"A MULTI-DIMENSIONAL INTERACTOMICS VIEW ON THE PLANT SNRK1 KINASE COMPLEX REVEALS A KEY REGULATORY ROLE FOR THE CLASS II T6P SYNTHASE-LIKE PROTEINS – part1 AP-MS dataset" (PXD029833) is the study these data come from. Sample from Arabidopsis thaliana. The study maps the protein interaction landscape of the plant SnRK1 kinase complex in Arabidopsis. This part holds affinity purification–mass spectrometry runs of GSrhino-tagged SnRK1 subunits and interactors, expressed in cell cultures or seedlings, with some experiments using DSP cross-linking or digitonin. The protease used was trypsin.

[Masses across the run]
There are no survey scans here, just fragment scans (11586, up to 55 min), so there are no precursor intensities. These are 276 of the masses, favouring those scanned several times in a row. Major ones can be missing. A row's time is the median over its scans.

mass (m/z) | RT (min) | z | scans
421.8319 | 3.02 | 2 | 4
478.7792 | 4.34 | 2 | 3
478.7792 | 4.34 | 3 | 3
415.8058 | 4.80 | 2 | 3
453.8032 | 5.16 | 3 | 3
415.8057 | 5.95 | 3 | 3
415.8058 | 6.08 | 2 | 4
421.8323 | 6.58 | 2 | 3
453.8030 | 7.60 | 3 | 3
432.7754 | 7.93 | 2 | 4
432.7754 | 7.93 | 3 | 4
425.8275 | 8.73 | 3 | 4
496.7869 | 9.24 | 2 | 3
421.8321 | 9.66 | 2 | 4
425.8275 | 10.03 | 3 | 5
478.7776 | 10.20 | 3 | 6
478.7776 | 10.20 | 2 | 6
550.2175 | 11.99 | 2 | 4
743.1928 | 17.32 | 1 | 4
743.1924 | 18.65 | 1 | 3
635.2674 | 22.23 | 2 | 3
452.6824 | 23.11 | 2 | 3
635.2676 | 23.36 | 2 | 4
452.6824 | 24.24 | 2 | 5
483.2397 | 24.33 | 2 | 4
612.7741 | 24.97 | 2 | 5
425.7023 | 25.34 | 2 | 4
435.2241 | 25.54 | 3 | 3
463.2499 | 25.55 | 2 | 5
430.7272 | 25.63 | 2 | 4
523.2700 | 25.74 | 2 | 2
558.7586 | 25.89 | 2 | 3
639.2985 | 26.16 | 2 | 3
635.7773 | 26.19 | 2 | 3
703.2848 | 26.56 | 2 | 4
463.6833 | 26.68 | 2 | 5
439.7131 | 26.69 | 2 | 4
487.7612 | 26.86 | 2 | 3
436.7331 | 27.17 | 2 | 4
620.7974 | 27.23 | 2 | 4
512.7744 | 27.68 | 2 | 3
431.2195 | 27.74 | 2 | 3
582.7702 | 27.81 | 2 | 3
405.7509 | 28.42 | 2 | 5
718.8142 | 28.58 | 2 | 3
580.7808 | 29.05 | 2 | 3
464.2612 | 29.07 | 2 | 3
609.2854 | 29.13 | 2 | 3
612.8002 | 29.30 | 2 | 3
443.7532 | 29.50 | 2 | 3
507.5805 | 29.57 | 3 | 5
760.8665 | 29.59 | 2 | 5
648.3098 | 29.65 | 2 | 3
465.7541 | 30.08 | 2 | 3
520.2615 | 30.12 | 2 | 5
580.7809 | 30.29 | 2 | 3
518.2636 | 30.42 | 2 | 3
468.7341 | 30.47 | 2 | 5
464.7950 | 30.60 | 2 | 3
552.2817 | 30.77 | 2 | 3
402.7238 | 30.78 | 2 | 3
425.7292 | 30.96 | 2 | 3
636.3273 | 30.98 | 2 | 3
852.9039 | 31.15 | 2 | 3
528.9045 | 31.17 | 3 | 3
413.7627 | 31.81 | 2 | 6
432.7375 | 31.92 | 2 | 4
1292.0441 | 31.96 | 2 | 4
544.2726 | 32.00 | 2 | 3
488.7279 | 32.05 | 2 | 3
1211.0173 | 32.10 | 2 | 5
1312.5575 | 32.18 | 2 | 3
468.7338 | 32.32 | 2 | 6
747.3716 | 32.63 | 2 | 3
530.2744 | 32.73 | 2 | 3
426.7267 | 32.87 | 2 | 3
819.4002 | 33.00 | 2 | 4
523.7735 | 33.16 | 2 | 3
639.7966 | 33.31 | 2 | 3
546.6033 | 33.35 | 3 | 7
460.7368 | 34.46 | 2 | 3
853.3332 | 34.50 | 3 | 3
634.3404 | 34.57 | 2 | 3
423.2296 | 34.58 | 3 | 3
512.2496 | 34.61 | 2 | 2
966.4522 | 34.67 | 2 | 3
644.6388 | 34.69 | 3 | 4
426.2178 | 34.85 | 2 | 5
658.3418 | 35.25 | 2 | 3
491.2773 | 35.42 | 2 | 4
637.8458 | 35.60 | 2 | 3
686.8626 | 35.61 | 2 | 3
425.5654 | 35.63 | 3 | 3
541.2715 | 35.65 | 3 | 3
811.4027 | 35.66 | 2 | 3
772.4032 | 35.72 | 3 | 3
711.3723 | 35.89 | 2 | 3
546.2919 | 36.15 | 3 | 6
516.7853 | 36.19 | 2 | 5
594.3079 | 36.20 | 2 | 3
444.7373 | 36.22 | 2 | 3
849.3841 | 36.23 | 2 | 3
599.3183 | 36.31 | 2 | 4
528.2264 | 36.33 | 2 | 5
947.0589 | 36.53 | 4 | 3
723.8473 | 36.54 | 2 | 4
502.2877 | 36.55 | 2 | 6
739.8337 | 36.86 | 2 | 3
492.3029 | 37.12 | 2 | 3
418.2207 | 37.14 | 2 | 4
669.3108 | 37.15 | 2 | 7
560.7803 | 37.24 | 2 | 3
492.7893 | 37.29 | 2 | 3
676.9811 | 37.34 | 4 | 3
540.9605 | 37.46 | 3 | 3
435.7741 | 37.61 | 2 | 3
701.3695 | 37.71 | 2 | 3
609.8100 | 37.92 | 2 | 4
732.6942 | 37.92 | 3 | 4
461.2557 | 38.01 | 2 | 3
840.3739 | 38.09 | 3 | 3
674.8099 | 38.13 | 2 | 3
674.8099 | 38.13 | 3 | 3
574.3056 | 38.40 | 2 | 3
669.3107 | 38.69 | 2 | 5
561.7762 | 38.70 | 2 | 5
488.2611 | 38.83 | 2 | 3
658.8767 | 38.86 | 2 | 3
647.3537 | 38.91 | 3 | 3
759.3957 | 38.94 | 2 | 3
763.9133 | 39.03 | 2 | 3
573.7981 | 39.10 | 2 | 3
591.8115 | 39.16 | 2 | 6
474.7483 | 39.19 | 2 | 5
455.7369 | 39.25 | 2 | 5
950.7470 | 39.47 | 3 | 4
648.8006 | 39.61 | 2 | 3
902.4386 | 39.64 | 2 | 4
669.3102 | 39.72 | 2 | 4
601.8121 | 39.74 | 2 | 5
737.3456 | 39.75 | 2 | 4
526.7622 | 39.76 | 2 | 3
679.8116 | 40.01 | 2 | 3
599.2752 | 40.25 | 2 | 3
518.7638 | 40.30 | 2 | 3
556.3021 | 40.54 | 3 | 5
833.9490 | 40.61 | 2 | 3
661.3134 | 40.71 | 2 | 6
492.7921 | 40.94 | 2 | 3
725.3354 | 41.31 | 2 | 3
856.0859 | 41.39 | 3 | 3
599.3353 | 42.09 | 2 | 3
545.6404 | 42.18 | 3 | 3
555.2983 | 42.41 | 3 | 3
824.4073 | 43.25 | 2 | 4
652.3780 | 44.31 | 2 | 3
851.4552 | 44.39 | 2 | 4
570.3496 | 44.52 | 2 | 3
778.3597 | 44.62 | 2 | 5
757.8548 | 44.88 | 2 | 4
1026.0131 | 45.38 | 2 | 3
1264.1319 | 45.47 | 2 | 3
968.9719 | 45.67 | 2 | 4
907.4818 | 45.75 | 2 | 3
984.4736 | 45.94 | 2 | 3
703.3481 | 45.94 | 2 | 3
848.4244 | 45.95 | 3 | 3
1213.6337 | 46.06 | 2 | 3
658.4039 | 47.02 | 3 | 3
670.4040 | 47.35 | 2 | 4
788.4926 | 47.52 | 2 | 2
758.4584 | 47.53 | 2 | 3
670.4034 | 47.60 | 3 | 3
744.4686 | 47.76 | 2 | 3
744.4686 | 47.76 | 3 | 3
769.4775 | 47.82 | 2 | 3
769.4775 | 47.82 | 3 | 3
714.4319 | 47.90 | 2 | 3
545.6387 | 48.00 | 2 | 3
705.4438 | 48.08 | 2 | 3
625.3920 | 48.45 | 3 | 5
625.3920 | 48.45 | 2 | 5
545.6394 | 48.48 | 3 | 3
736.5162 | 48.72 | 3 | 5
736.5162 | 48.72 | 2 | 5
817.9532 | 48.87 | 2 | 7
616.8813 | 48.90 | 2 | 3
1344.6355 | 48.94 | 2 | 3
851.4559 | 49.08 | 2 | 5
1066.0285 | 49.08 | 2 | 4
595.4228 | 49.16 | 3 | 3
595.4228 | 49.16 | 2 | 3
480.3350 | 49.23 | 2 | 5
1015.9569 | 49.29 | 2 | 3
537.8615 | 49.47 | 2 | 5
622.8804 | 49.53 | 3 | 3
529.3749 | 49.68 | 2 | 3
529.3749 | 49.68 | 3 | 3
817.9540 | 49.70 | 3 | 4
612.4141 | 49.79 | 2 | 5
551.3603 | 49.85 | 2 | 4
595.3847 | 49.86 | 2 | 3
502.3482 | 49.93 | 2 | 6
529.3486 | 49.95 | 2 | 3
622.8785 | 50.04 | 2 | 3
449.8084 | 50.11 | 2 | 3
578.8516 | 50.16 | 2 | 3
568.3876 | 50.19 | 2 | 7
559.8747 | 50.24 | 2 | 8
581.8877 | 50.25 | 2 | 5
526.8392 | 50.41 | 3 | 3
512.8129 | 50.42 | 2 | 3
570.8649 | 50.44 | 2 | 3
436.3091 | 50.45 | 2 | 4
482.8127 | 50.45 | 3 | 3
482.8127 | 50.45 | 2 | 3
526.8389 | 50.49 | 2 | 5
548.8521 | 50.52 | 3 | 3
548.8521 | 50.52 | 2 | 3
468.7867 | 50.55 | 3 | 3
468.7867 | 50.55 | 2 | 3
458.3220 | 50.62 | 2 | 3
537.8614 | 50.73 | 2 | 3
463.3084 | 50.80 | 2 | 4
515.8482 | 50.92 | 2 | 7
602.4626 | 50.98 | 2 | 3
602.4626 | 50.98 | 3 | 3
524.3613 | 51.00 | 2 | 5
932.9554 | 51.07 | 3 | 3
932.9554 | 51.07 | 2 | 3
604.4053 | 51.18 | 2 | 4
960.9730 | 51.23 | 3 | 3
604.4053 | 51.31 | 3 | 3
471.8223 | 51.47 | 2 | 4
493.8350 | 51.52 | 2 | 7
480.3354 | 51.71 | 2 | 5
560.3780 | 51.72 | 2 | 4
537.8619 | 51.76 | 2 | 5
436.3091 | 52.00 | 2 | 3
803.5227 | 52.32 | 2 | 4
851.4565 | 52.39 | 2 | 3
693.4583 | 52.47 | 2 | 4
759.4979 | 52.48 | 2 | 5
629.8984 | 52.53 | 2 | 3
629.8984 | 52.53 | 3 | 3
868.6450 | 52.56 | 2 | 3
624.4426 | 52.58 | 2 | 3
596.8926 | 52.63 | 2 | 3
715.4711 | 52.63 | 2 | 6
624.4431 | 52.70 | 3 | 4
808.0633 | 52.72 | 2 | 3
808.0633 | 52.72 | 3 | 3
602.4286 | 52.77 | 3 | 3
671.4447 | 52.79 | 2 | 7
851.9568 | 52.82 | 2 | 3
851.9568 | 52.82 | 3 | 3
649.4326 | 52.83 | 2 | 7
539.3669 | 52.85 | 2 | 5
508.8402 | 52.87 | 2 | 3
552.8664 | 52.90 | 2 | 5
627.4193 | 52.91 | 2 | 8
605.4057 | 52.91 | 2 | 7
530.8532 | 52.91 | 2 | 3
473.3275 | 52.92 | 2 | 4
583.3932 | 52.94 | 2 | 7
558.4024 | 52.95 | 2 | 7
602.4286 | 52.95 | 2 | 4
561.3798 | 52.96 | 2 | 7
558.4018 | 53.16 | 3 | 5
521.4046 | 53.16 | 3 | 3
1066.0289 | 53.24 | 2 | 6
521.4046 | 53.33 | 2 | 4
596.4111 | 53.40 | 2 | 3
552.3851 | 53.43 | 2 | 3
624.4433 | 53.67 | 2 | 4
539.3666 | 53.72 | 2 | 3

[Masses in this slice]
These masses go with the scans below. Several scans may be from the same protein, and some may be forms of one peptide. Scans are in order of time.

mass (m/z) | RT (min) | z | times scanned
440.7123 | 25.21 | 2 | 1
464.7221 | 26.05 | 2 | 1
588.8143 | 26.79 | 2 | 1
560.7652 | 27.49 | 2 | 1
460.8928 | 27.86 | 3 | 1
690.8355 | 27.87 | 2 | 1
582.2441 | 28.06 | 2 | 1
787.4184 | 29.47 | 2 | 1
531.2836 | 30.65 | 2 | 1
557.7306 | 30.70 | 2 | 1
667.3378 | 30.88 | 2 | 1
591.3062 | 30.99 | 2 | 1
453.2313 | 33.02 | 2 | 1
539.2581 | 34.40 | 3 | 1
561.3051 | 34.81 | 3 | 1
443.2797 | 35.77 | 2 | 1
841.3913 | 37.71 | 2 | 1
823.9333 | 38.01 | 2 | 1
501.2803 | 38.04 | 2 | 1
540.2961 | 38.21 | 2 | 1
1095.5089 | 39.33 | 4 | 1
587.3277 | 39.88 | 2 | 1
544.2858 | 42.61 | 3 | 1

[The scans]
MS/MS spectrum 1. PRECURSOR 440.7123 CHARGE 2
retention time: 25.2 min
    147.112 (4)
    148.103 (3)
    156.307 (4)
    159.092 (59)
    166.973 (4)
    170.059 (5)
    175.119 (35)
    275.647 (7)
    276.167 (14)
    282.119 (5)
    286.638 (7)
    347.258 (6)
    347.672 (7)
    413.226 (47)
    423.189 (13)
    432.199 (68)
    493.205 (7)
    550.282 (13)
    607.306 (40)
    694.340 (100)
Leading candidate: WSGHHTR
Chance of being right: 0.99
Protein: Cleavage and polyadenylation specificity factor subunit 1 (CPSF160, Q9FGR0)
Peaks accounted for: 694.340 y6; 432.199 precursor-NH3²⁺; 159.092 imm(W); 413.226 y3; 607.306 y5; 175.119 y1; 276.167 y2; 550.282 y4; 275.647 y4²⁺; 347.672 y6²⁺; 282.119 int SGH

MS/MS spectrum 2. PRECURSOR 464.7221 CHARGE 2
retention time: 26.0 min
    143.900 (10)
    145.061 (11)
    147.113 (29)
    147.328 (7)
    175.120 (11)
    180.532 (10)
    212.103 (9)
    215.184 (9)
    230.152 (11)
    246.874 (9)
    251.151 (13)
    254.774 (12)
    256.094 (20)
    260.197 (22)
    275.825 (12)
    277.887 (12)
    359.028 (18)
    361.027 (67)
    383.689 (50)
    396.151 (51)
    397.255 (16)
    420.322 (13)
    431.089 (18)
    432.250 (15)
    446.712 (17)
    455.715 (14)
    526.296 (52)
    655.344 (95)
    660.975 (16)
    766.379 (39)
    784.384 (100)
Leading candidate: GSEEEHIK
Chance of being right: 0.99
Protein: Uncharacterized protein T6H20.50 (T6H20.50, Q9STG4)
Peaks accounted for: 784.384 y6; 655.344 y5; 526.296 y4; 396.151 int EEH; 383.689 y6-H2O²⁺; 766.379 y6-H2O; 147.113 y1; 260.197 y2; 256.094 b3-H2O; 397.255 y3; 455.715 precursor-H2O²⁺; 251.151 int HI; 145.061 b2

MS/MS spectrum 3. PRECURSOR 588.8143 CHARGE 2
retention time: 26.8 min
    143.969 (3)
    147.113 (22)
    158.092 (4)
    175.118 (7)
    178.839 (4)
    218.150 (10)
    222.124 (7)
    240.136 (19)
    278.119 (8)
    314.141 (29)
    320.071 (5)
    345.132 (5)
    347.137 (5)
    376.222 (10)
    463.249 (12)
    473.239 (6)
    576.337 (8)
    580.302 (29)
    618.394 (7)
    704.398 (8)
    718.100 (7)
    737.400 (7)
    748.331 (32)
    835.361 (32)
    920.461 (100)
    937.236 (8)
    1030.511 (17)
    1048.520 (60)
Leading candidate: KQSEQLSSAAK
Chance of being right: 0.99
Protein: AT5g35440/MOK9_2 (NOT10, Q93ZI7)
Peaks accounted for: 920.461 y9; 1048.520 y10; 580.302 precursor-NH3²⁺; 147.113 y1; 240.136 b2-NH3; 1030.511 b10; 463.249 y5; 376.222 y4; 218.150 y2; 704.398 y7; 576.337 y6; 473.239 b4

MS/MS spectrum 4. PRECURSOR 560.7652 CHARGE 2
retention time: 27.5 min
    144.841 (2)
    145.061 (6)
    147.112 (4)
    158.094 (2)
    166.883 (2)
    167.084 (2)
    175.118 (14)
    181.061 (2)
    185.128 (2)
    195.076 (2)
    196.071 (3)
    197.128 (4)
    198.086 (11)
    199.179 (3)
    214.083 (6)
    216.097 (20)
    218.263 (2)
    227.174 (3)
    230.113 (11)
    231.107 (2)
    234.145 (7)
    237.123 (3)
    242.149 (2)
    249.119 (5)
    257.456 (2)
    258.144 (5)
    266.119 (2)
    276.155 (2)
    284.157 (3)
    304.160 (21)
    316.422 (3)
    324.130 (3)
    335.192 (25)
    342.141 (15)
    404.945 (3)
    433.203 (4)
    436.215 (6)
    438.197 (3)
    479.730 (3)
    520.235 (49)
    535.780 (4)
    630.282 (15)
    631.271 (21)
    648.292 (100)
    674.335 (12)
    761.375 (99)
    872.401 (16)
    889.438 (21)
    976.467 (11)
Leading candidate: GSSQIQSEER
Chance of being right: 0.99
Protein: Uncharacterized protein F15G16.80 (F15G16.80, Q9M369)
Peaks accounted for: 648.292 y5; 761.375 y6; 520.235 y4; 631.271 y5-NH3; 889.438 y7; 304.160 y2; 216.097 int SQ; 872.401 y7-NH3; 342.141 b4-H2O; 630.282 y5-H2O; 175.118 y1; 198.086 int SQ-H2O; 976.467 y8; 214.083 b3-H2O; 436.215 y7-H2O²⁺; 145.061 b2; 433.203 y3; 479.730 y8-H2O²⁺; 242.149 int QI; 158.094 y1-NH3

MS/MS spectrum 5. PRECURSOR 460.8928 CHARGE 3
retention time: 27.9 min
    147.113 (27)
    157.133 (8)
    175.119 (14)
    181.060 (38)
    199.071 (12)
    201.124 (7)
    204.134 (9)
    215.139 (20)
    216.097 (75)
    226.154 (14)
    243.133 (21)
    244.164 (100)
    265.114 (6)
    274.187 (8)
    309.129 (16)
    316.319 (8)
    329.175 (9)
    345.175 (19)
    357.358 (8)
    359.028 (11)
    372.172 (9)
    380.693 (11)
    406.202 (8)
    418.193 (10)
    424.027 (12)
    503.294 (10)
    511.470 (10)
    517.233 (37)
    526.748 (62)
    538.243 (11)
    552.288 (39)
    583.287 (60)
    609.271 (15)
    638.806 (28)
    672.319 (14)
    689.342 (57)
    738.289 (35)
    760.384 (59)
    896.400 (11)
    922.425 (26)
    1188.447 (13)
Leading candidate: SQLEYAHGNHPK
Chance of being right: 0.99
Protein: AT5g35440/MOK9_2 (NOT10, Q93ZI7)
Peaks accounted for: 244.164 y2; 216.097 b2; 526.748 y9²⁺; 583.287 y10²⁺; 760.384 y7; 689.342 y6; 552.288 y5; 638.806 y11-NH3²⁺; 147.113 y1; 243.133 int LE; 215.139 int LE-CO; 345.175 y6²⁺; 309.129 int HGN; 609.271 b11-NH3²⁺; 672.319 y6-NH3; 226.154 y2-H2O; 199.071 b2-NH3; 380.693 y7²⁺

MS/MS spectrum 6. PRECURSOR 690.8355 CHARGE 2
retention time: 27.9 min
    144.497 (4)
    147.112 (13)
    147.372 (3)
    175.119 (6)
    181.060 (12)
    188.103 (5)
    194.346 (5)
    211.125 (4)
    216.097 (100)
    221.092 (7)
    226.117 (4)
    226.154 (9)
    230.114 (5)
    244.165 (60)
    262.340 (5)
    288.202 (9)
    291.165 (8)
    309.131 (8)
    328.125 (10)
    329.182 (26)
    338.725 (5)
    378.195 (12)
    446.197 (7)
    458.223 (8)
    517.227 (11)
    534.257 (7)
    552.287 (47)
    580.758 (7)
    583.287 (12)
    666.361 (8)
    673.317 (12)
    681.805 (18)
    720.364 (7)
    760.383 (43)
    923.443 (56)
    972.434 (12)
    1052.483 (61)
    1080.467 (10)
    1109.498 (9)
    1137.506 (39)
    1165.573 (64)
The same neutral mass as scan 5, at another charge and at about the same time. The peaks in common include scan 5's b2, y1, y2, y5, y7 and y10²⁺.
Leading candidate: SQLEYAHGNHPK
Chance of being right: 0.99
Protein: AT5g35440/MOK9_2 (NOT10, Q93ZI7)
Peaks accounted for: 216.097 b2; 1165.573 y10; 1052.483 y9; 244.165 y2; 923.443 y8; 552.287 y5; 760.383 y7; 1137.506 b10; 329.182 b3; 147.112 y1; 583.287 y10²⁺; 226.154 y2-H2O; 309.131 int HGN; 458.223 b4; 534.257 int QLEY; 188.103 a2

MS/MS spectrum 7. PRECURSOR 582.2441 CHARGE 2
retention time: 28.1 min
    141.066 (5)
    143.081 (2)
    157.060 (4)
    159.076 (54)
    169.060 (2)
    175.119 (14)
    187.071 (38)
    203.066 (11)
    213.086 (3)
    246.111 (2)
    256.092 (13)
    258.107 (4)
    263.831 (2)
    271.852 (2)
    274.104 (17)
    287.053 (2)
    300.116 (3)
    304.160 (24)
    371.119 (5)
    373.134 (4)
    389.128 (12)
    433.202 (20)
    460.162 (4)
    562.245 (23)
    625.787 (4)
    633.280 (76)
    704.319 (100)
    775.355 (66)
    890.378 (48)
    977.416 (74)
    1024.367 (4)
Leading candidate: DASDAAAEEER
Chance of being right: 0.99
Protein: 5'-3' exoribonuclease 3 (XRN3, Q9FQ03)
Peaks accounted for: 704.319 y6; 633.280 y5; 977.416 y9; 775.355 y7; 159.076 a2; 890.378 y8; 187.071 b2; 304.160 y2; 562.245 y4; 433.202 y3; 274.104 b3; 175.119 y1; 256.092 b3-H2O; 389.128 b4; 203.066 int SD; 371.119 b4-H2O; 258.107 int DAA; 460.162 b5; 143.081 int AA; 169.060 b2-H2O; 246.111 a3

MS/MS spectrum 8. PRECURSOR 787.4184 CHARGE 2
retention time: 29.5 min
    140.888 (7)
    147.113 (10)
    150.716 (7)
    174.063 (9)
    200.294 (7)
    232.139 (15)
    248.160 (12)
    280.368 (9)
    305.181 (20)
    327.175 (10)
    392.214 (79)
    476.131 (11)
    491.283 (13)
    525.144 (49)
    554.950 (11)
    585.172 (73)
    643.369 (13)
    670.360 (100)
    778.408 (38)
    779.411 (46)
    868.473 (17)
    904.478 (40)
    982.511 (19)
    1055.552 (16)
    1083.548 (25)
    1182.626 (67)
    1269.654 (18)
Leading candidate: RQAVTNPTNTVSGTK
Chance of being right: 0.99
Protein: Heat shock 70 kDa protein 10, mitochondrial (HSP70-10, Q9LDZ0)
Peaks accounted for: 670.360 b6; 392.214 y4; 1182.626 b11; 904.478 y9; 778.408 precursor-H2O²⁺; 1083.548 b10; 305.181 y3; 982.511 b9; 1269.654 b12; 868.473 b8; 1055.552 a10; 491.283 y5; 248.160 y2; 147.113 y1

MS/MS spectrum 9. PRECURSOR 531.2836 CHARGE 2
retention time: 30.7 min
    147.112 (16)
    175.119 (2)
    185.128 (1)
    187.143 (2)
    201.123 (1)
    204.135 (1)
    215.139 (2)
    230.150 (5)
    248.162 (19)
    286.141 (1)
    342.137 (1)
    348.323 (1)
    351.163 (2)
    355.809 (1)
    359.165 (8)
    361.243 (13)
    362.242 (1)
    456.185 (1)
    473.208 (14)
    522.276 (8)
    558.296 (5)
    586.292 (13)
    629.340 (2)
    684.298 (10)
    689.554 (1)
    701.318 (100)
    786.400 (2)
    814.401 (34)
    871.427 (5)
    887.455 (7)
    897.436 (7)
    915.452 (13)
Leading candidate: RSDNIDLTK
Chance of being right: 0.99
Protein: Heat shock 70 kDa protein 9, mitochondrial (HSP70-9, Q8GUM2)
Peaks accounted for: 701.318 b6; 814.401 b7; 248.162 y2; 147.112 y1; 473.208 b4; 586.292 b5; 361.243 y3; 915.452 b8; 684.298 b6-NH3; 522.276 precursor-H2O²⁺; 359.165 b3; 897.436 b8-H2O; 887.455 a8; 230.150 y2-H2O; 558.296 a5; 187.143 int LT-CO; 215.139 int LT; 351.163 b6²⁺; 456.185 b4-NH3; 342.137 b3-NH3

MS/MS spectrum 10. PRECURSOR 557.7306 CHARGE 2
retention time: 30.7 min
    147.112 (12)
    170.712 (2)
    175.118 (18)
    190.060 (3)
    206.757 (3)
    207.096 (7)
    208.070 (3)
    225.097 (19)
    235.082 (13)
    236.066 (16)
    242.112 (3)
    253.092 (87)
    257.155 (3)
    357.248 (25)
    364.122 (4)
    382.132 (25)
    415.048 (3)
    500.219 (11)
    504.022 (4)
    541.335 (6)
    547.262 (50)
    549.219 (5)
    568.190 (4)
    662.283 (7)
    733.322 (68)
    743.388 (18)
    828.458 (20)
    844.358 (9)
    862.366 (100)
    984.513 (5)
Leading candidate: DHEADGWER
Chance of being right: 0.99
Protein: Zinc finger CCCH domain-containing protein 4 (At1g07360, Q9LNV5) (or a close relative)
Peaks accounted for: 862.366 y7; 253.092 b2; 733.322 y6; 547.262 y4; 382.132 b3; 225.097 a2; 175.118 y1; 235.082 b2-H2O; 500.219 y8²⁺; 844.358 y7-H2O; 662.283 y5; 549.219 precursor-NH3²⁺; 364.122 b3-H2O; 568.190 b5

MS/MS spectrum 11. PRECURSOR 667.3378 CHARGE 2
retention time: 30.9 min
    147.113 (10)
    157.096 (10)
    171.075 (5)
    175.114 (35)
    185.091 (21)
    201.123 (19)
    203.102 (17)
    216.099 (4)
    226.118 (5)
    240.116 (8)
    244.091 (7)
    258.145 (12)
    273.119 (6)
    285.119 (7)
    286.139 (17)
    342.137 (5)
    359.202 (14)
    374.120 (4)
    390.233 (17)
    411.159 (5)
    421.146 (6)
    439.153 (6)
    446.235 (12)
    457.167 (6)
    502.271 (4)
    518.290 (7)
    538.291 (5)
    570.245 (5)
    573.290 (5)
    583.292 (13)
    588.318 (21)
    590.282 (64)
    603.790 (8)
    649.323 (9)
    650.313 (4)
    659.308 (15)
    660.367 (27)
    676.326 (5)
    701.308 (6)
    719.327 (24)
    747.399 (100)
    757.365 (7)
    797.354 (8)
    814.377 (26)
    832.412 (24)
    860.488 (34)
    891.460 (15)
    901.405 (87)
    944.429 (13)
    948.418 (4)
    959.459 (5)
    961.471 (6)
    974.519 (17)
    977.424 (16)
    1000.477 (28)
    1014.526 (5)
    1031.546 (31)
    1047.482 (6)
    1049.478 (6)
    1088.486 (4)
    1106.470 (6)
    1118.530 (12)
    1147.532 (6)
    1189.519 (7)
Leading candidate: GGSTGNLSAAQGSVK
Chance of being right: 0.99
Protein: Translation initiation factor IF-2, mitochondrial (At4g11160, Q67ZW2)
Peaks accounted for: 747.399 y8; 860.488 y9; 1031.546 y11; 660.367 y7; 974.519 y10; 390.233 y4; 944.429 b11; 147.113 y1; 285.119 b4-H2O; 518.290 y5; 457.167 b6-NH3; 273.119 int TGN; 1014.526 y11-NH3; 570.245 b7-NH3; 342.137 b5-H2O; 1088.486 b13

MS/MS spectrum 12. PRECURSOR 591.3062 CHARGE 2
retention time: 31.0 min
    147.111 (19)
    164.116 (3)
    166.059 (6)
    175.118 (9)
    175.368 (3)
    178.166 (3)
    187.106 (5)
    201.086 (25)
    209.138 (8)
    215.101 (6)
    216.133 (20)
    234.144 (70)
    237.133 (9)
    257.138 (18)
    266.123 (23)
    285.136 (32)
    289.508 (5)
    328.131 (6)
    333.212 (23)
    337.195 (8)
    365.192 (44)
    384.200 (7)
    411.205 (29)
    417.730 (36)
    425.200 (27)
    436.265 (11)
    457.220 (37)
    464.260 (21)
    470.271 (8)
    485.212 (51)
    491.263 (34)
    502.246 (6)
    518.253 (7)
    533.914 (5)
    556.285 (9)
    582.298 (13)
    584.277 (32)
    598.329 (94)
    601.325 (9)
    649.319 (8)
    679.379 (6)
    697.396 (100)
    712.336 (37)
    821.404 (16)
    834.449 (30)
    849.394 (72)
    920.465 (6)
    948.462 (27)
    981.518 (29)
Leading candidate: AEFHVGAHVSK
Chance of being right: 0.99
Protein: Cleavage and polyadenylation specificity factor subunit 1 (CPSF160, Q9FGR0)
Peaks accounted for: 697.396 y7; 598.329 y6; 849.394 b8; 234.144 y2; 485.212 b4; 365.192 int HVGA; 712.336 b7; 457.220 a4; 417.730 y8²⁺; 491.263 y9²⁺; 584.277 b5; 834.449 y8; 981.518 y9; 425.200 b8²⁺; 948.462 b9; 201.086 b2; 266.123 int GAH; 333.212 y3; 216.133 y2-H2O; 147.111 y1; 821.404 a8; 582.298 precursor-H2O²⁺; 237.133 int HV; 556.285 a5; 470.271 y4; 209.138 int HV-CO; 384.200 int FHV; 518.253 b10²⁺; 920.465 a9; 679.379 y7-H2O; 187.106 int VS

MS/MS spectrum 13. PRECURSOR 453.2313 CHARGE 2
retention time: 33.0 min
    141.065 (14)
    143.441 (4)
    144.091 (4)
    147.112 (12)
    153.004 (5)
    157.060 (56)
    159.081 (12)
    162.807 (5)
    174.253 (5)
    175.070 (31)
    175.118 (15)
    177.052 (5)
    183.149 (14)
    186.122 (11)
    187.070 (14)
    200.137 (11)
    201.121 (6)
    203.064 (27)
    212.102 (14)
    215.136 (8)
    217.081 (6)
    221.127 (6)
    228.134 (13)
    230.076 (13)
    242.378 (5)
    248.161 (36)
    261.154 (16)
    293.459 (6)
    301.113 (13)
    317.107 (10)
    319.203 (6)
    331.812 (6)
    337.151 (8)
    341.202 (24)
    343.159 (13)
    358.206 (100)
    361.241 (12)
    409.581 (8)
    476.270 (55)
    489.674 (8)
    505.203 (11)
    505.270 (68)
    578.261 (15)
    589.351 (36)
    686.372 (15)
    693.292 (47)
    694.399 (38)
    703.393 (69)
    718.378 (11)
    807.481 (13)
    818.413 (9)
Against scan 9, the neutral mass is about 156.10 Da lighter. The peaks in common include that scan's y1, y2 and y3. Shifted by that mass: that scan's b3 to 203.064 (b2 here), b4 to 317.107 (b3 here).
Leading candidate: SDNIDLTK
Chance of being right: 0.99
Protein: Heat shock 70 kDa protein 9, mitochondrial (HSP70-9, Q8GUM2)
Peaks accounted for: 703.393 y6; 476.270 y4; 248.161 y2; 589.351 y5; 175.070 a2; 203.064 b2; 686.372 y6-NH3; 343.159 int DNI; 147.112 y1; 361.241 y3; 317.107 b3; 818.413 y7

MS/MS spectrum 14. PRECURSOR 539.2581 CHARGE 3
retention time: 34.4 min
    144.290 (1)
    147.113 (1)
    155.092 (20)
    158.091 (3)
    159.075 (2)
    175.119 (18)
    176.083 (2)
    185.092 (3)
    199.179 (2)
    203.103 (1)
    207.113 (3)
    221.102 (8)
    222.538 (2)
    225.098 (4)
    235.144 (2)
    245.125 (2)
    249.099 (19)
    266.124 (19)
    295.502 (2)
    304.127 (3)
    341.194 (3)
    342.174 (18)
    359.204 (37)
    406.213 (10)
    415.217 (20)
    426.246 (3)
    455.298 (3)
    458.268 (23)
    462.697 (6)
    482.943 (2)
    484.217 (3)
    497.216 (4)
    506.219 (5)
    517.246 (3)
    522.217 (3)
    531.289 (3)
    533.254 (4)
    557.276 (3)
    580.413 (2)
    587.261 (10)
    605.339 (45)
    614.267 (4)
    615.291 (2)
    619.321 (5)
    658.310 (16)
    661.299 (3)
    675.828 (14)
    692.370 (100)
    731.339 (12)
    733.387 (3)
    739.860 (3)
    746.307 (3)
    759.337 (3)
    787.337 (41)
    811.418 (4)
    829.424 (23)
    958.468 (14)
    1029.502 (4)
Leading candidate: HQSSFAEHSFVPSR
Chance of being right: 0.99
Protein: Uncharacterized protein F15G16.80 (F15G16.80, Q9M369)
Peaks accounted for: 692.370 y6; 605.339 y5; 787.337 b7; 359.204 y3; 458.268 y4; 829.424 y7; 415.217 y7²⁺; 249.099 b2-NH3; 266.124 b2; 175.119 y1; 342.174 y3-NH3; 675.828 y12²⁺; 958.468 y8; 731.339 y13-NH3²⁺; 587.261 b5; 406.213 y7-H2O²⁺; 462.697 b8²⁺; 506.219 b9²⁺; 1029.502 y9; 497.216 b9-H2O²⁺; 811.418 y7-H2O; 533.254 precursor-H2O³⁺; 225.098 int HS; 341.194 y3-H2O; 759.337 a7; 739.860 y13²⁺; 185.092 int PS; 158.091 y1-NH3; 245.125 y2-NH3

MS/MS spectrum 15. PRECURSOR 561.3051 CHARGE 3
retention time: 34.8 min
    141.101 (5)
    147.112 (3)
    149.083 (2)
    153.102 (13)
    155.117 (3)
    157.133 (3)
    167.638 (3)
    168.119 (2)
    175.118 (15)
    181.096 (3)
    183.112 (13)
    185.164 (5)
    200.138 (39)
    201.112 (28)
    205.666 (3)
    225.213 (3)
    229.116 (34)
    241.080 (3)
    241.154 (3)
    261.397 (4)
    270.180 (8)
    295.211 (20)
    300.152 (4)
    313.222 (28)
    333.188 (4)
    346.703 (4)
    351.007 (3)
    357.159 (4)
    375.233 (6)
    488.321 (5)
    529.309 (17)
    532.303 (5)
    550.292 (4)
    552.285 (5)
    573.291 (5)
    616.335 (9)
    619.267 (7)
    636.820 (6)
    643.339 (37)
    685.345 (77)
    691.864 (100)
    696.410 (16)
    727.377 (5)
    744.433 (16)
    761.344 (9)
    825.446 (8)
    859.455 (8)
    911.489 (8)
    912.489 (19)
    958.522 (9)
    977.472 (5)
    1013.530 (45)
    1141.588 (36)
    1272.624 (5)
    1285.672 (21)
Leading candidate: AKIPMQTSEHALTVR
Chance of being right: 0.99
Protein: Cleavage and polyadenylation specificity factor subunit 1 (CPSF160, Q9FGR0)
Peaks accounted for: 685.345 y12²⁺; 1013.530 y9; 200.138 b2; 1141.588 y10; 313.222 b3; 295.211 b3-H2O; 912.489 y8; 696.410 y6; 175.118 y1; 183.112 b2-NH3; 825.446 y7; 375.233 y3; 636.820 y11²⁺; 488.321 y4; 1272.624 y11; 357.159 int PMQ

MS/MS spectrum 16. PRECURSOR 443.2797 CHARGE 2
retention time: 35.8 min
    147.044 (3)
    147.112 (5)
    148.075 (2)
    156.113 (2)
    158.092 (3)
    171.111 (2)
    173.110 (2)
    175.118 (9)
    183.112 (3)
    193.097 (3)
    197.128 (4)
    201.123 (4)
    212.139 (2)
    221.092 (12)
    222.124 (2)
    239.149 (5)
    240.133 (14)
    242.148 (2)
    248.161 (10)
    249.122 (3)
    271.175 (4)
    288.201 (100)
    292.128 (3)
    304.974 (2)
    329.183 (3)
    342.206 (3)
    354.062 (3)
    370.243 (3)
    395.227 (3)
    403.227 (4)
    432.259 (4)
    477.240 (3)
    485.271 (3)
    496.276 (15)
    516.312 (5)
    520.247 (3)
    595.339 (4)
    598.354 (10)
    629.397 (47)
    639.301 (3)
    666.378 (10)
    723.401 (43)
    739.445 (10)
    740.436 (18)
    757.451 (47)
Leading candidate: KQLIDLR
Chance of being right: 0.80
Other contenders: KQIIDIR (prob. 0.15)
Protein: Heat shock 70 kDa protein 9, mitochondrial (HSP70-9, Q8GUM2) (or a close relative)
Peaks accounted for, assuming the first: 288.201 y2; 629.397 y5; 757.451 y6; 240.133 b2-NH3; 739.445 y6-H2O; 598.354 b5; 175.118 y1; 516.312 y4; 239.149 b2-H2O; 403.227 y3; 271.175 y2-NH3; 370.243 b3; 158.092 y1-NH3; 242.148 int QL

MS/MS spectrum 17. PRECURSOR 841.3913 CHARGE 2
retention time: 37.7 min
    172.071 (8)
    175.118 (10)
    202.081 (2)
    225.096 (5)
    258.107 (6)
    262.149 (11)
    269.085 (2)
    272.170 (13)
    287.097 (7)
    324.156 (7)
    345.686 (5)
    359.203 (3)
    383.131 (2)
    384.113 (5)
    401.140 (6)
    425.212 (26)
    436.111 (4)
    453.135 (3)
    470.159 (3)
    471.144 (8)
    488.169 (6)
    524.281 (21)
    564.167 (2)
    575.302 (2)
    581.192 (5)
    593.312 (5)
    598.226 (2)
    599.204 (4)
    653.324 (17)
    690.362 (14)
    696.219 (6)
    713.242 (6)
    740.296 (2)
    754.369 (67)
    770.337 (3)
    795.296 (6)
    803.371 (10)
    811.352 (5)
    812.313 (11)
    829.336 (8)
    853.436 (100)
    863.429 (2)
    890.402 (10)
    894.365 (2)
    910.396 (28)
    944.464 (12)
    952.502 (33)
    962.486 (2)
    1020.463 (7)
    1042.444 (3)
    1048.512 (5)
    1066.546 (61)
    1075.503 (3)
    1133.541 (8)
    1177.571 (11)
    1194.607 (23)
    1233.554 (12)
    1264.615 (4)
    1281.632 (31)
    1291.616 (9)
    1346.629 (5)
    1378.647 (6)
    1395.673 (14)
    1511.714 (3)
Leading candidate: NGDNSQNVVTEVYSR
Chance of being right: 0.99
Protein: Cleavage and polyadenylation specificity factor subunit 1 (CPSF160, Q9FGR0)
Peaks accounted for: 853.436 y7; 754.369 y6; 1066.546 y9; 952.502 y8; 1281.632 y11; 910.396 b9-H2O; 425.212 y3; 1194.607 y10; 524.281 y4; 653.324 y5; 1395.673 y12; 1177.571 y10-NH3; 262.149 y2; 812.313 b8-NH3; 175.118 y1; 172.071 b2; 829.336 b8; 471.144 b5-NH3; 287.097 b3; 1378.647 y12-NH3; 401.140 b4; 713.242 b7-NH3; 488.169 b5; 384.113 b4-NH3; 599.204 b6-NH3; 1264.615 y11-NH3; 470.159 b5-H2O; 269.085 b3-H2O; 202.081 int NS; 383.131 b4-H2O

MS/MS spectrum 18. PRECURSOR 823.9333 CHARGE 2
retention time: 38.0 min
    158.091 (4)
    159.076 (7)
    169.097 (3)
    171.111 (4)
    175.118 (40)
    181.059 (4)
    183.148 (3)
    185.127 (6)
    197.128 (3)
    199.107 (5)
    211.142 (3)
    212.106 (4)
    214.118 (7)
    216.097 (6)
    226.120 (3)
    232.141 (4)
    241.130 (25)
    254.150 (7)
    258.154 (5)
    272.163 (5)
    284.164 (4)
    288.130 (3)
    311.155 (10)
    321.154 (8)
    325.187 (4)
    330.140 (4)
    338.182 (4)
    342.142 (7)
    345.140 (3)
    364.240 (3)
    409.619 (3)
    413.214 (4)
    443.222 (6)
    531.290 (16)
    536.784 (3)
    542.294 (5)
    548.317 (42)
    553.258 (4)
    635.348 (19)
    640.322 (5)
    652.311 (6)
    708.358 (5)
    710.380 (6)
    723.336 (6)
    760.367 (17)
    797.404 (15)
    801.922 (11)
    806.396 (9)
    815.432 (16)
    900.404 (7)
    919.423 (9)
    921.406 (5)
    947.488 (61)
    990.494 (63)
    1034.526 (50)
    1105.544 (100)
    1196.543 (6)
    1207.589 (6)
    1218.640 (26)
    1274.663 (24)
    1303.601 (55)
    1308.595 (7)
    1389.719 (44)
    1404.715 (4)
Leading candidate: VNSQLASPSQPYSLR
Chance of being right: 0.60
Other contenders: something unlisted (prob. 0.40)
Protein: Guanine nucleotide exchange factor SPIKE 1 (SPK1, Q8SAB7), if the peptide is right
Peaks accounted for: 1105.544 y10; 947.488 y8; 1034.526 y9; 175.118 y1; 1218.640 y11; 635.348 y5; 797.404 b8; 214.118 b2; 443.222 int NSQL; 708.358 y13-H2O²⁺; 542.294 b5; 330.140 int NSQ; 158.091 y1-NH3

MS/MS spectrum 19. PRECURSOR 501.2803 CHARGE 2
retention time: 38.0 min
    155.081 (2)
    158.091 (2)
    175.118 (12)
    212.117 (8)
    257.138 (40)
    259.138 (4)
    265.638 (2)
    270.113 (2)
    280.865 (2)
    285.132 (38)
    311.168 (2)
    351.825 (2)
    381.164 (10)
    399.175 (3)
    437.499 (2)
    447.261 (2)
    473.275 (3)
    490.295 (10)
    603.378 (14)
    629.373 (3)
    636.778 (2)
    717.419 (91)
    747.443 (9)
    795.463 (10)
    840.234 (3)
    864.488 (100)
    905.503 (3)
Leading candidate: HFNITLTR
Chance of being right: 0.99
Protein: Heat shock 70 kDa protein 10, mitochondrial (HSP70-10, Q9LDZ0)
Peaks accounted for: 864.488 y7; 717.419 y6; 257.138 a2; 285.132 b2; 603.378 y5; 175.118 y1; 490.295 y4; 381.164 b3-H2O; 259.138 y2-NH3; 399.175 b3; 158.091 y1-NH3

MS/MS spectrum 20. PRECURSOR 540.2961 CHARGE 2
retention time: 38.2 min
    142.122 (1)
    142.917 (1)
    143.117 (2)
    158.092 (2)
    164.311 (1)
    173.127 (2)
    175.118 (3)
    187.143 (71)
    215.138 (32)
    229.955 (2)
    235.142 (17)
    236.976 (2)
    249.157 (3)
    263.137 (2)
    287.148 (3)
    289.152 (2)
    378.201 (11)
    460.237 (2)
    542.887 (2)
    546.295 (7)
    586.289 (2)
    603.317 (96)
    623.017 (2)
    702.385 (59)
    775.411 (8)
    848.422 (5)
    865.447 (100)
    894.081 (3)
Leading candidate: TLYVGGLNSR
Chance of being right: 0.99
Protein: Zinc finger CCCH domain-containing protein 4 (At1g07360, Q9LNV5) (or a close relative)
Peaks accounted for: 865.447 y8; 603.317 y6; 187.143 a2; 702.385 y7; 215.138 b2; 235.142 int YV-CO; 378.201 b3; 546.295 y5; 848.422 y8-NH3; 175.118 y1; 263.137 int YV; 586.289 y6-NH3; 158.092 y1-NH3

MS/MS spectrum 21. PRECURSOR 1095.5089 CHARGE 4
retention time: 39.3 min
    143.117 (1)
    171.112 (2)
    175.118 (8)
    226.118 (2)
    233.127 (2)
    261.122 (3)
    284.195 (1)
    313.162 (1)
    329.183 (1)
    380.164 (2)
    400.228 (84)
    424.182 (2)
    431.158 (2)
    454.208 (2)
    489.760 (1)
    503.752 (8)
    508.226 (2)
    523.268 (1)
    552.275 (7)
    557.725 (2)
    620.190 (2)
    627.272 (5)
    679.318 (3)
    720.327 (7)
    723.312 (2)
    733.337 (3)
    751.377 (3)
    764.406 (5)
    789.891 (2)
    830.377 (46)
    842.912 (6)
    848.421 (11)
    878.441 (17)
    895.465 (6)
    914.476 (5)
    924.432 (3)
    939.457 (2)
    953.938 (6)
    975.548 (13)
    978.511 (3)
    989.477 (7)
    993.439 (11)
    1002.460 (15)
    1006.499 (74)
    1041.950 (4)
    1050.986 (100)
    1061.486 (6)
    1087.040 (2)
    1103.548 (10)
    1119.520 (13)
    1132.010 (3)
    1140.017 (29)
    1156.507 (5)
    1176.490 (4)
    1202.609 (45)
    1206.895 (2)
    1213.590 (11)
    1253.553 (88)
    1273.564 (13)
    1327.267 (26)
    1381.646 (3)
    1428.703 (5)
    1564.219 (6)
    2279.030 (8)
Leading candidate: AVISQQHNQPPPMQQYYMHPPPANQDKPYYPSMDPQR
Chance of being right: 0.99
Protein: Zinc finger CCCH domain-containing protein 4 (At1g07360, Q9LNV5)
Peaks accounted for: 1050.986 y18²⁺; 1253.553 y10; 400.228 y3; 1006.499 b9; 830.377 y7; 1140.017 b19²⁺; 1327.267 b34³⁺; 878.441 b8; 1002.460 y17²⁺; 1119.520 y19²⁺; 993.439 y8; 1103.548 b10; 2279.030 b19; 503.752 b9²⁺; 175.118 y1; 552.275 b10²⁺; 989.477 b9-NH3; 953.938 y16²⁺; 842.912 b15²⁺; 1156.507 y9; 1428.703 b13; 764.406 b7; 627.272 y10²⁺; 978.511 a9; 924.432 b16²⁺; 1381.646 y11; 261.122 int PY; 679.318 int PPPMQQ; 171.112 b2; 226.118 int QP; 424.182 int PYY; 431.158 int PSMD; 233.127 int PY-CO; 454.208 int PPMQ; 380.164 int QHN; 508.226 int QQHN; 284.195 b3; 143.117 a2

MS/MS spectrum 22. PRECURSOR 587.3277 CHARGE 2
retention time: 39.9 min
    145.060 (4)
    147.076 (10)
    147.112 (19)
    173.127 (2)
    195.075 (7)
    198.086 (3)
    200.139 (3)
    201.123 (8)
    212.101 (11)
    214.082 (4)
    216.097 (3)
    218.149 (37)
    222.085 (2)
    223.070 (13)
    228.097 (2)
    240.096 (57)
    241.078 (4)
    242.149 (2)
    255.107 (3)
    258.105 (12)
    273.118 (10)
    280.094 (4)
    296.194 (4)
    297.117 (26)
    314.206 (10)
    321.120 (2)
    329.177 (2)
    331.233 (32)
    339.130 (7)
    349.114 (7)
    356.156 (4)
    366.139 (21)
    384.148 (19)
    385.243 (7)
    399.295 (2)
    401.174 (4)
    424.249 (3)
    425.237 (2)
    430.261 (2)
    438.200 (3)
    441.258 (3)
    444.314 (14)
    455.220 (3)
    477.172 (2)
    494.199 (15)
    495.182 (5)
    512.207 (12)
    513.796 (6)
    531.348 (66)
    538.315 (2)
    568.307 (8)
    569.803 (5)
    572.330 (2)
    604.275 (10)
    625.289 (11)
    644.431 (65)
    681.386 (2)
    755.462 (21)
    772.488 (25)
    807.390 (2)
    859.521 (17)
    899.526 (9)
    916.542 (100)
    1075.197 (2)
Leading candidate: EQGSQLSLLAK
Chance of being right: 0.99
Protein: Cleavage and polyadenylation specificity factor subunit 1 (CPSF160, Q9FGR0)
Peaks accounted for: 916.542 y9; 531.348 y5; 644.431 y6; 240.096 b2-H2O; 218.149 y2; 331.233 y3; 297.117 b3-H2O; 772.488 y7; 755.462 y7-NH3; 147.112 y1; 384.148 b4-H2O; 859.521 y8; 444.314 y4; 258.105 b2; 512.207 b5-H2O; 625.289 b6-H2O; 273.118 int QGS; 314.206 y3-NH3; 201.123 y2-NH3; 385.243 int SLLA; 513.796 y10-H2O²⁺; 241.078 b2-NH3; 401.174 int QGSQ; 145.060 int GS; 216.097 int SQ; 255.107 int QGS-H2O; 198.086 int SQ-H2O; 200.139 y2-H2O; 242.149 int QL; 430.261 y8²⁺

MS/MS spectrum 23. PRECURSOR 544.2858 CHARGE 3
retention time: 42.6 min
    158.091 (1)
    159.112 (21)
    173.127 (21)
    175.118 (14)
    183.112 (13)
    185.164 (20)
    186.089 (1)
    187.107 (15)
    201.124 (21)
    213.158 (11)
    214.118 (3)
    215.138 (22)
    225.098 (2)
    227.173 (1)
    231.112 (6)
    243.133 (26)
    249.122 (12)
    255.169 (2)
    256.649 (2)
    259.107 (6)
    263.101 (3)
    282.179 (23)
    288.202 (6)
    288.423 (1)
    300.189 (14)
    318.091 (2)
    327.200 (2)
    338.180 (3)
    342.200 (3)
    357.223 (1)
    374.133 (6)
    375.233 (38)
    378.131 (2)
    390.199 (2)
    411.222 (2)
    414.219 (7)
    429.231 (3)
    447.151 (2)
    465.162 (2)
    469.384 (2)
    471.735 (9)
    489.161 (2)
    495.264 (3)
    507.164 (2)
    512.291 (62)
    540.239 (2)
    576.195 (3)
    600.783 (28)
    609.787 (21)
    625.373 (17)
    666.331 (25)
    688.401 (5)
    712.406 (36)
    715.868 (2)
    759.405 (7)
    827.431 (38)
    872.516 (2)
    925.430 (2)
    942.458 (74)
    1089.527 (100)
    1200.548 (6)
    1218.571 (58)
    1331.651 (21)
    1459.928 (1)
Leading candidate: ISVLEFDDSIHSLR
Chance of being right: 0.99
Protein: Cleavage and polyadenylation specificity factor subunit 1 (CPSF160, Q9FGR0)
Peaks accounted for: 1089.527 y9; 942.458 y8; 512.291 y4; 1218.571 y10; 827.431 y7; 375.233 y3; 712.406 y6; 600.783 y10-H2O²⁺; 243.133 int LE; 666.331 y11²⁺; 282.179 b3-H2O; 215.138 int LE-CO; 173.127 a2; 201.124 b2; 609.787 y10²⁺; 1331.651 y11; 159.112 int SV-CO; 185.164 int VL-CO; 625.373 y5; 187.107 int SV; 175.118 y1; 300.189 b3; 183.112 b2-H2O; 213.158 int VL; 471.735 y8²⁺; 414.219 y7²⁺; 1200.548 y10-H2O; 288.202 y2; 495.264 y4-NH3; 429.231 int SVLE; 263.101 int FD; 338.180 int SIH; 342.200 int VLE; 715.868 y12²⁺; 925.430 y8-NH3; 225.098 int HS; 465.162 int FDDS; 256.649 y4²⁺; 318.091 int DDS; 390.199 int LEF; 378.131 int FDD; 158.091 y1-NH3; 357.223 y3-H2O

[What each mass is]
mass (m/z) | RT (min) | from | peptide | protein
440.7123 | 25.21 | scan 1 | WSGHHTR | CPSF160
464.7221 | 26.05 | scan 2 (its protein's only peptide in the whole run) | GSEEEHIK | T6H20.50 (rests on one peptide)
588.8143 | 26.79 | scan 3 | KQSEQLSSAAK | NOT10
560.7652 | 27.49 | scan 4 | GSSQIQSEER | F15G16.80
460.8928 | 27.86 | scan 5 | SQLEYAHGNHPK | NOT10
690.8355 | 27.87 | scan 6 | SQLEYAHGNHPK | NOT10
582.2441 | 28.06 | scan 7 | DASDAAAEEER | XRN3
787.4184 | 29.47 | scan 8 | RQAVTNPTNTVSGTK | HSP70-10
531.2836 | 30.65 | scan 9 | RSDNIDLTK | HSP70-9
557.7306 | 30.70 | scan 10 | DHEADGWER | At1g07360 (or a close relative)
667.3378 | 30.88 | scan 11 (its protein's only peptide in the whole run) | GGSTGNLSAAQGSVK | Translation initiation factor IF-2, mitochondrial (Q67ZW2) (rests on one peptide)
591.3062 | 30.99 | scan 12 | AEFHVGAHVSK | CPSF160
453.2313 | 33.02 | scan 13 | SDNIDLTK | HSP70-9
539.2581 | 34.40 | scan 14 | HQSSFAEHSFVPSR | F15G16.80
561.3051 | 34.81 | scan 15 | AKIPMQTSEHALTVR | CPSF160
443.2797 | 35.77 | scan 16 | KQLIDLR (I or L uncertain) | HSP70-9 (or a close relative)
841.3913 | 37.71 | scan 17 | NGDNSQNVVTEVYSR | CPSF160
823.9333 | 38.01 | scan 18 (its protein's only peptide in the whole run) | VNSQLASPSQPYSLR (uncertain) | SPK1, if the peptide is right (rests on one peptide)
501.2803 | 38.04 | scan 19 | HFNITLTR | HSP70-10
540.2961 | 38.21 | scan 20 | TLYVGGLNSR | At1g07360 (or a close relative)
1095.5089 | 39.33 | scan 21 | AVISQQHNQPPPMQQYYMHPPPANQDKPYYPSMDPQR | At1g07360
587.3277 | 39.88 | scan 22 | EQGSQLSLLAK | CPSF160
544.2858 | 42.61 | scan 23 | ISVLEFDDSIHSLR | CPSF160

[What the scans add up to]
- Scans 1, 12, 15, 17, 22 and 23: 6 peptides of Cleavage and polyadenylation specificity factor subunit 1 (CPSF160, Q9FGR0). These scans cover residues 145-158, 853-859, 1101-1115, 1157-1171, 1244-1254 and 1306-1316 of its 1442 residues.
- Scans 3, 5 and 6: 2 peptides of AT5g35440/MOK9_2 (NOT10, Q93ZI7). These scans cover residues 93-103 and 332-343 of its 786 residues.
- Scans 4 and 14: 2 peptides of Uncharacterized protein F15G16.80 (F15G16.80, Q9M369). These scans cover residues 744-757 and 777-786 of its 1388 residues.
- Scans 8 and 19: 2 peptides of Heat shock 70 kDa protein 10, mitochondrial (HSP70-10, Q9LDZ0). These scans cover residues 111-125 and 344-351 of its 682 residues.
- Scans 9, 13 and 16: 3 peptides of Heat shock 70 kDa protein 9, mitochondrial (HSP70-9, Q8GUM2). These scans cover residues 290-298 and 574-580 of its 682 residues. 1 of the peptides could also come from a close relative.
- Scans 10, 20 and 21: 3 peptides of Zinc finger CCCH domain-containing protein 4 (At1g07360, Q9LNV5). These scans cover residues 8-16, 229-238 and 323-359 of its 481 residues. 2 of the peptides could also come from a close relative.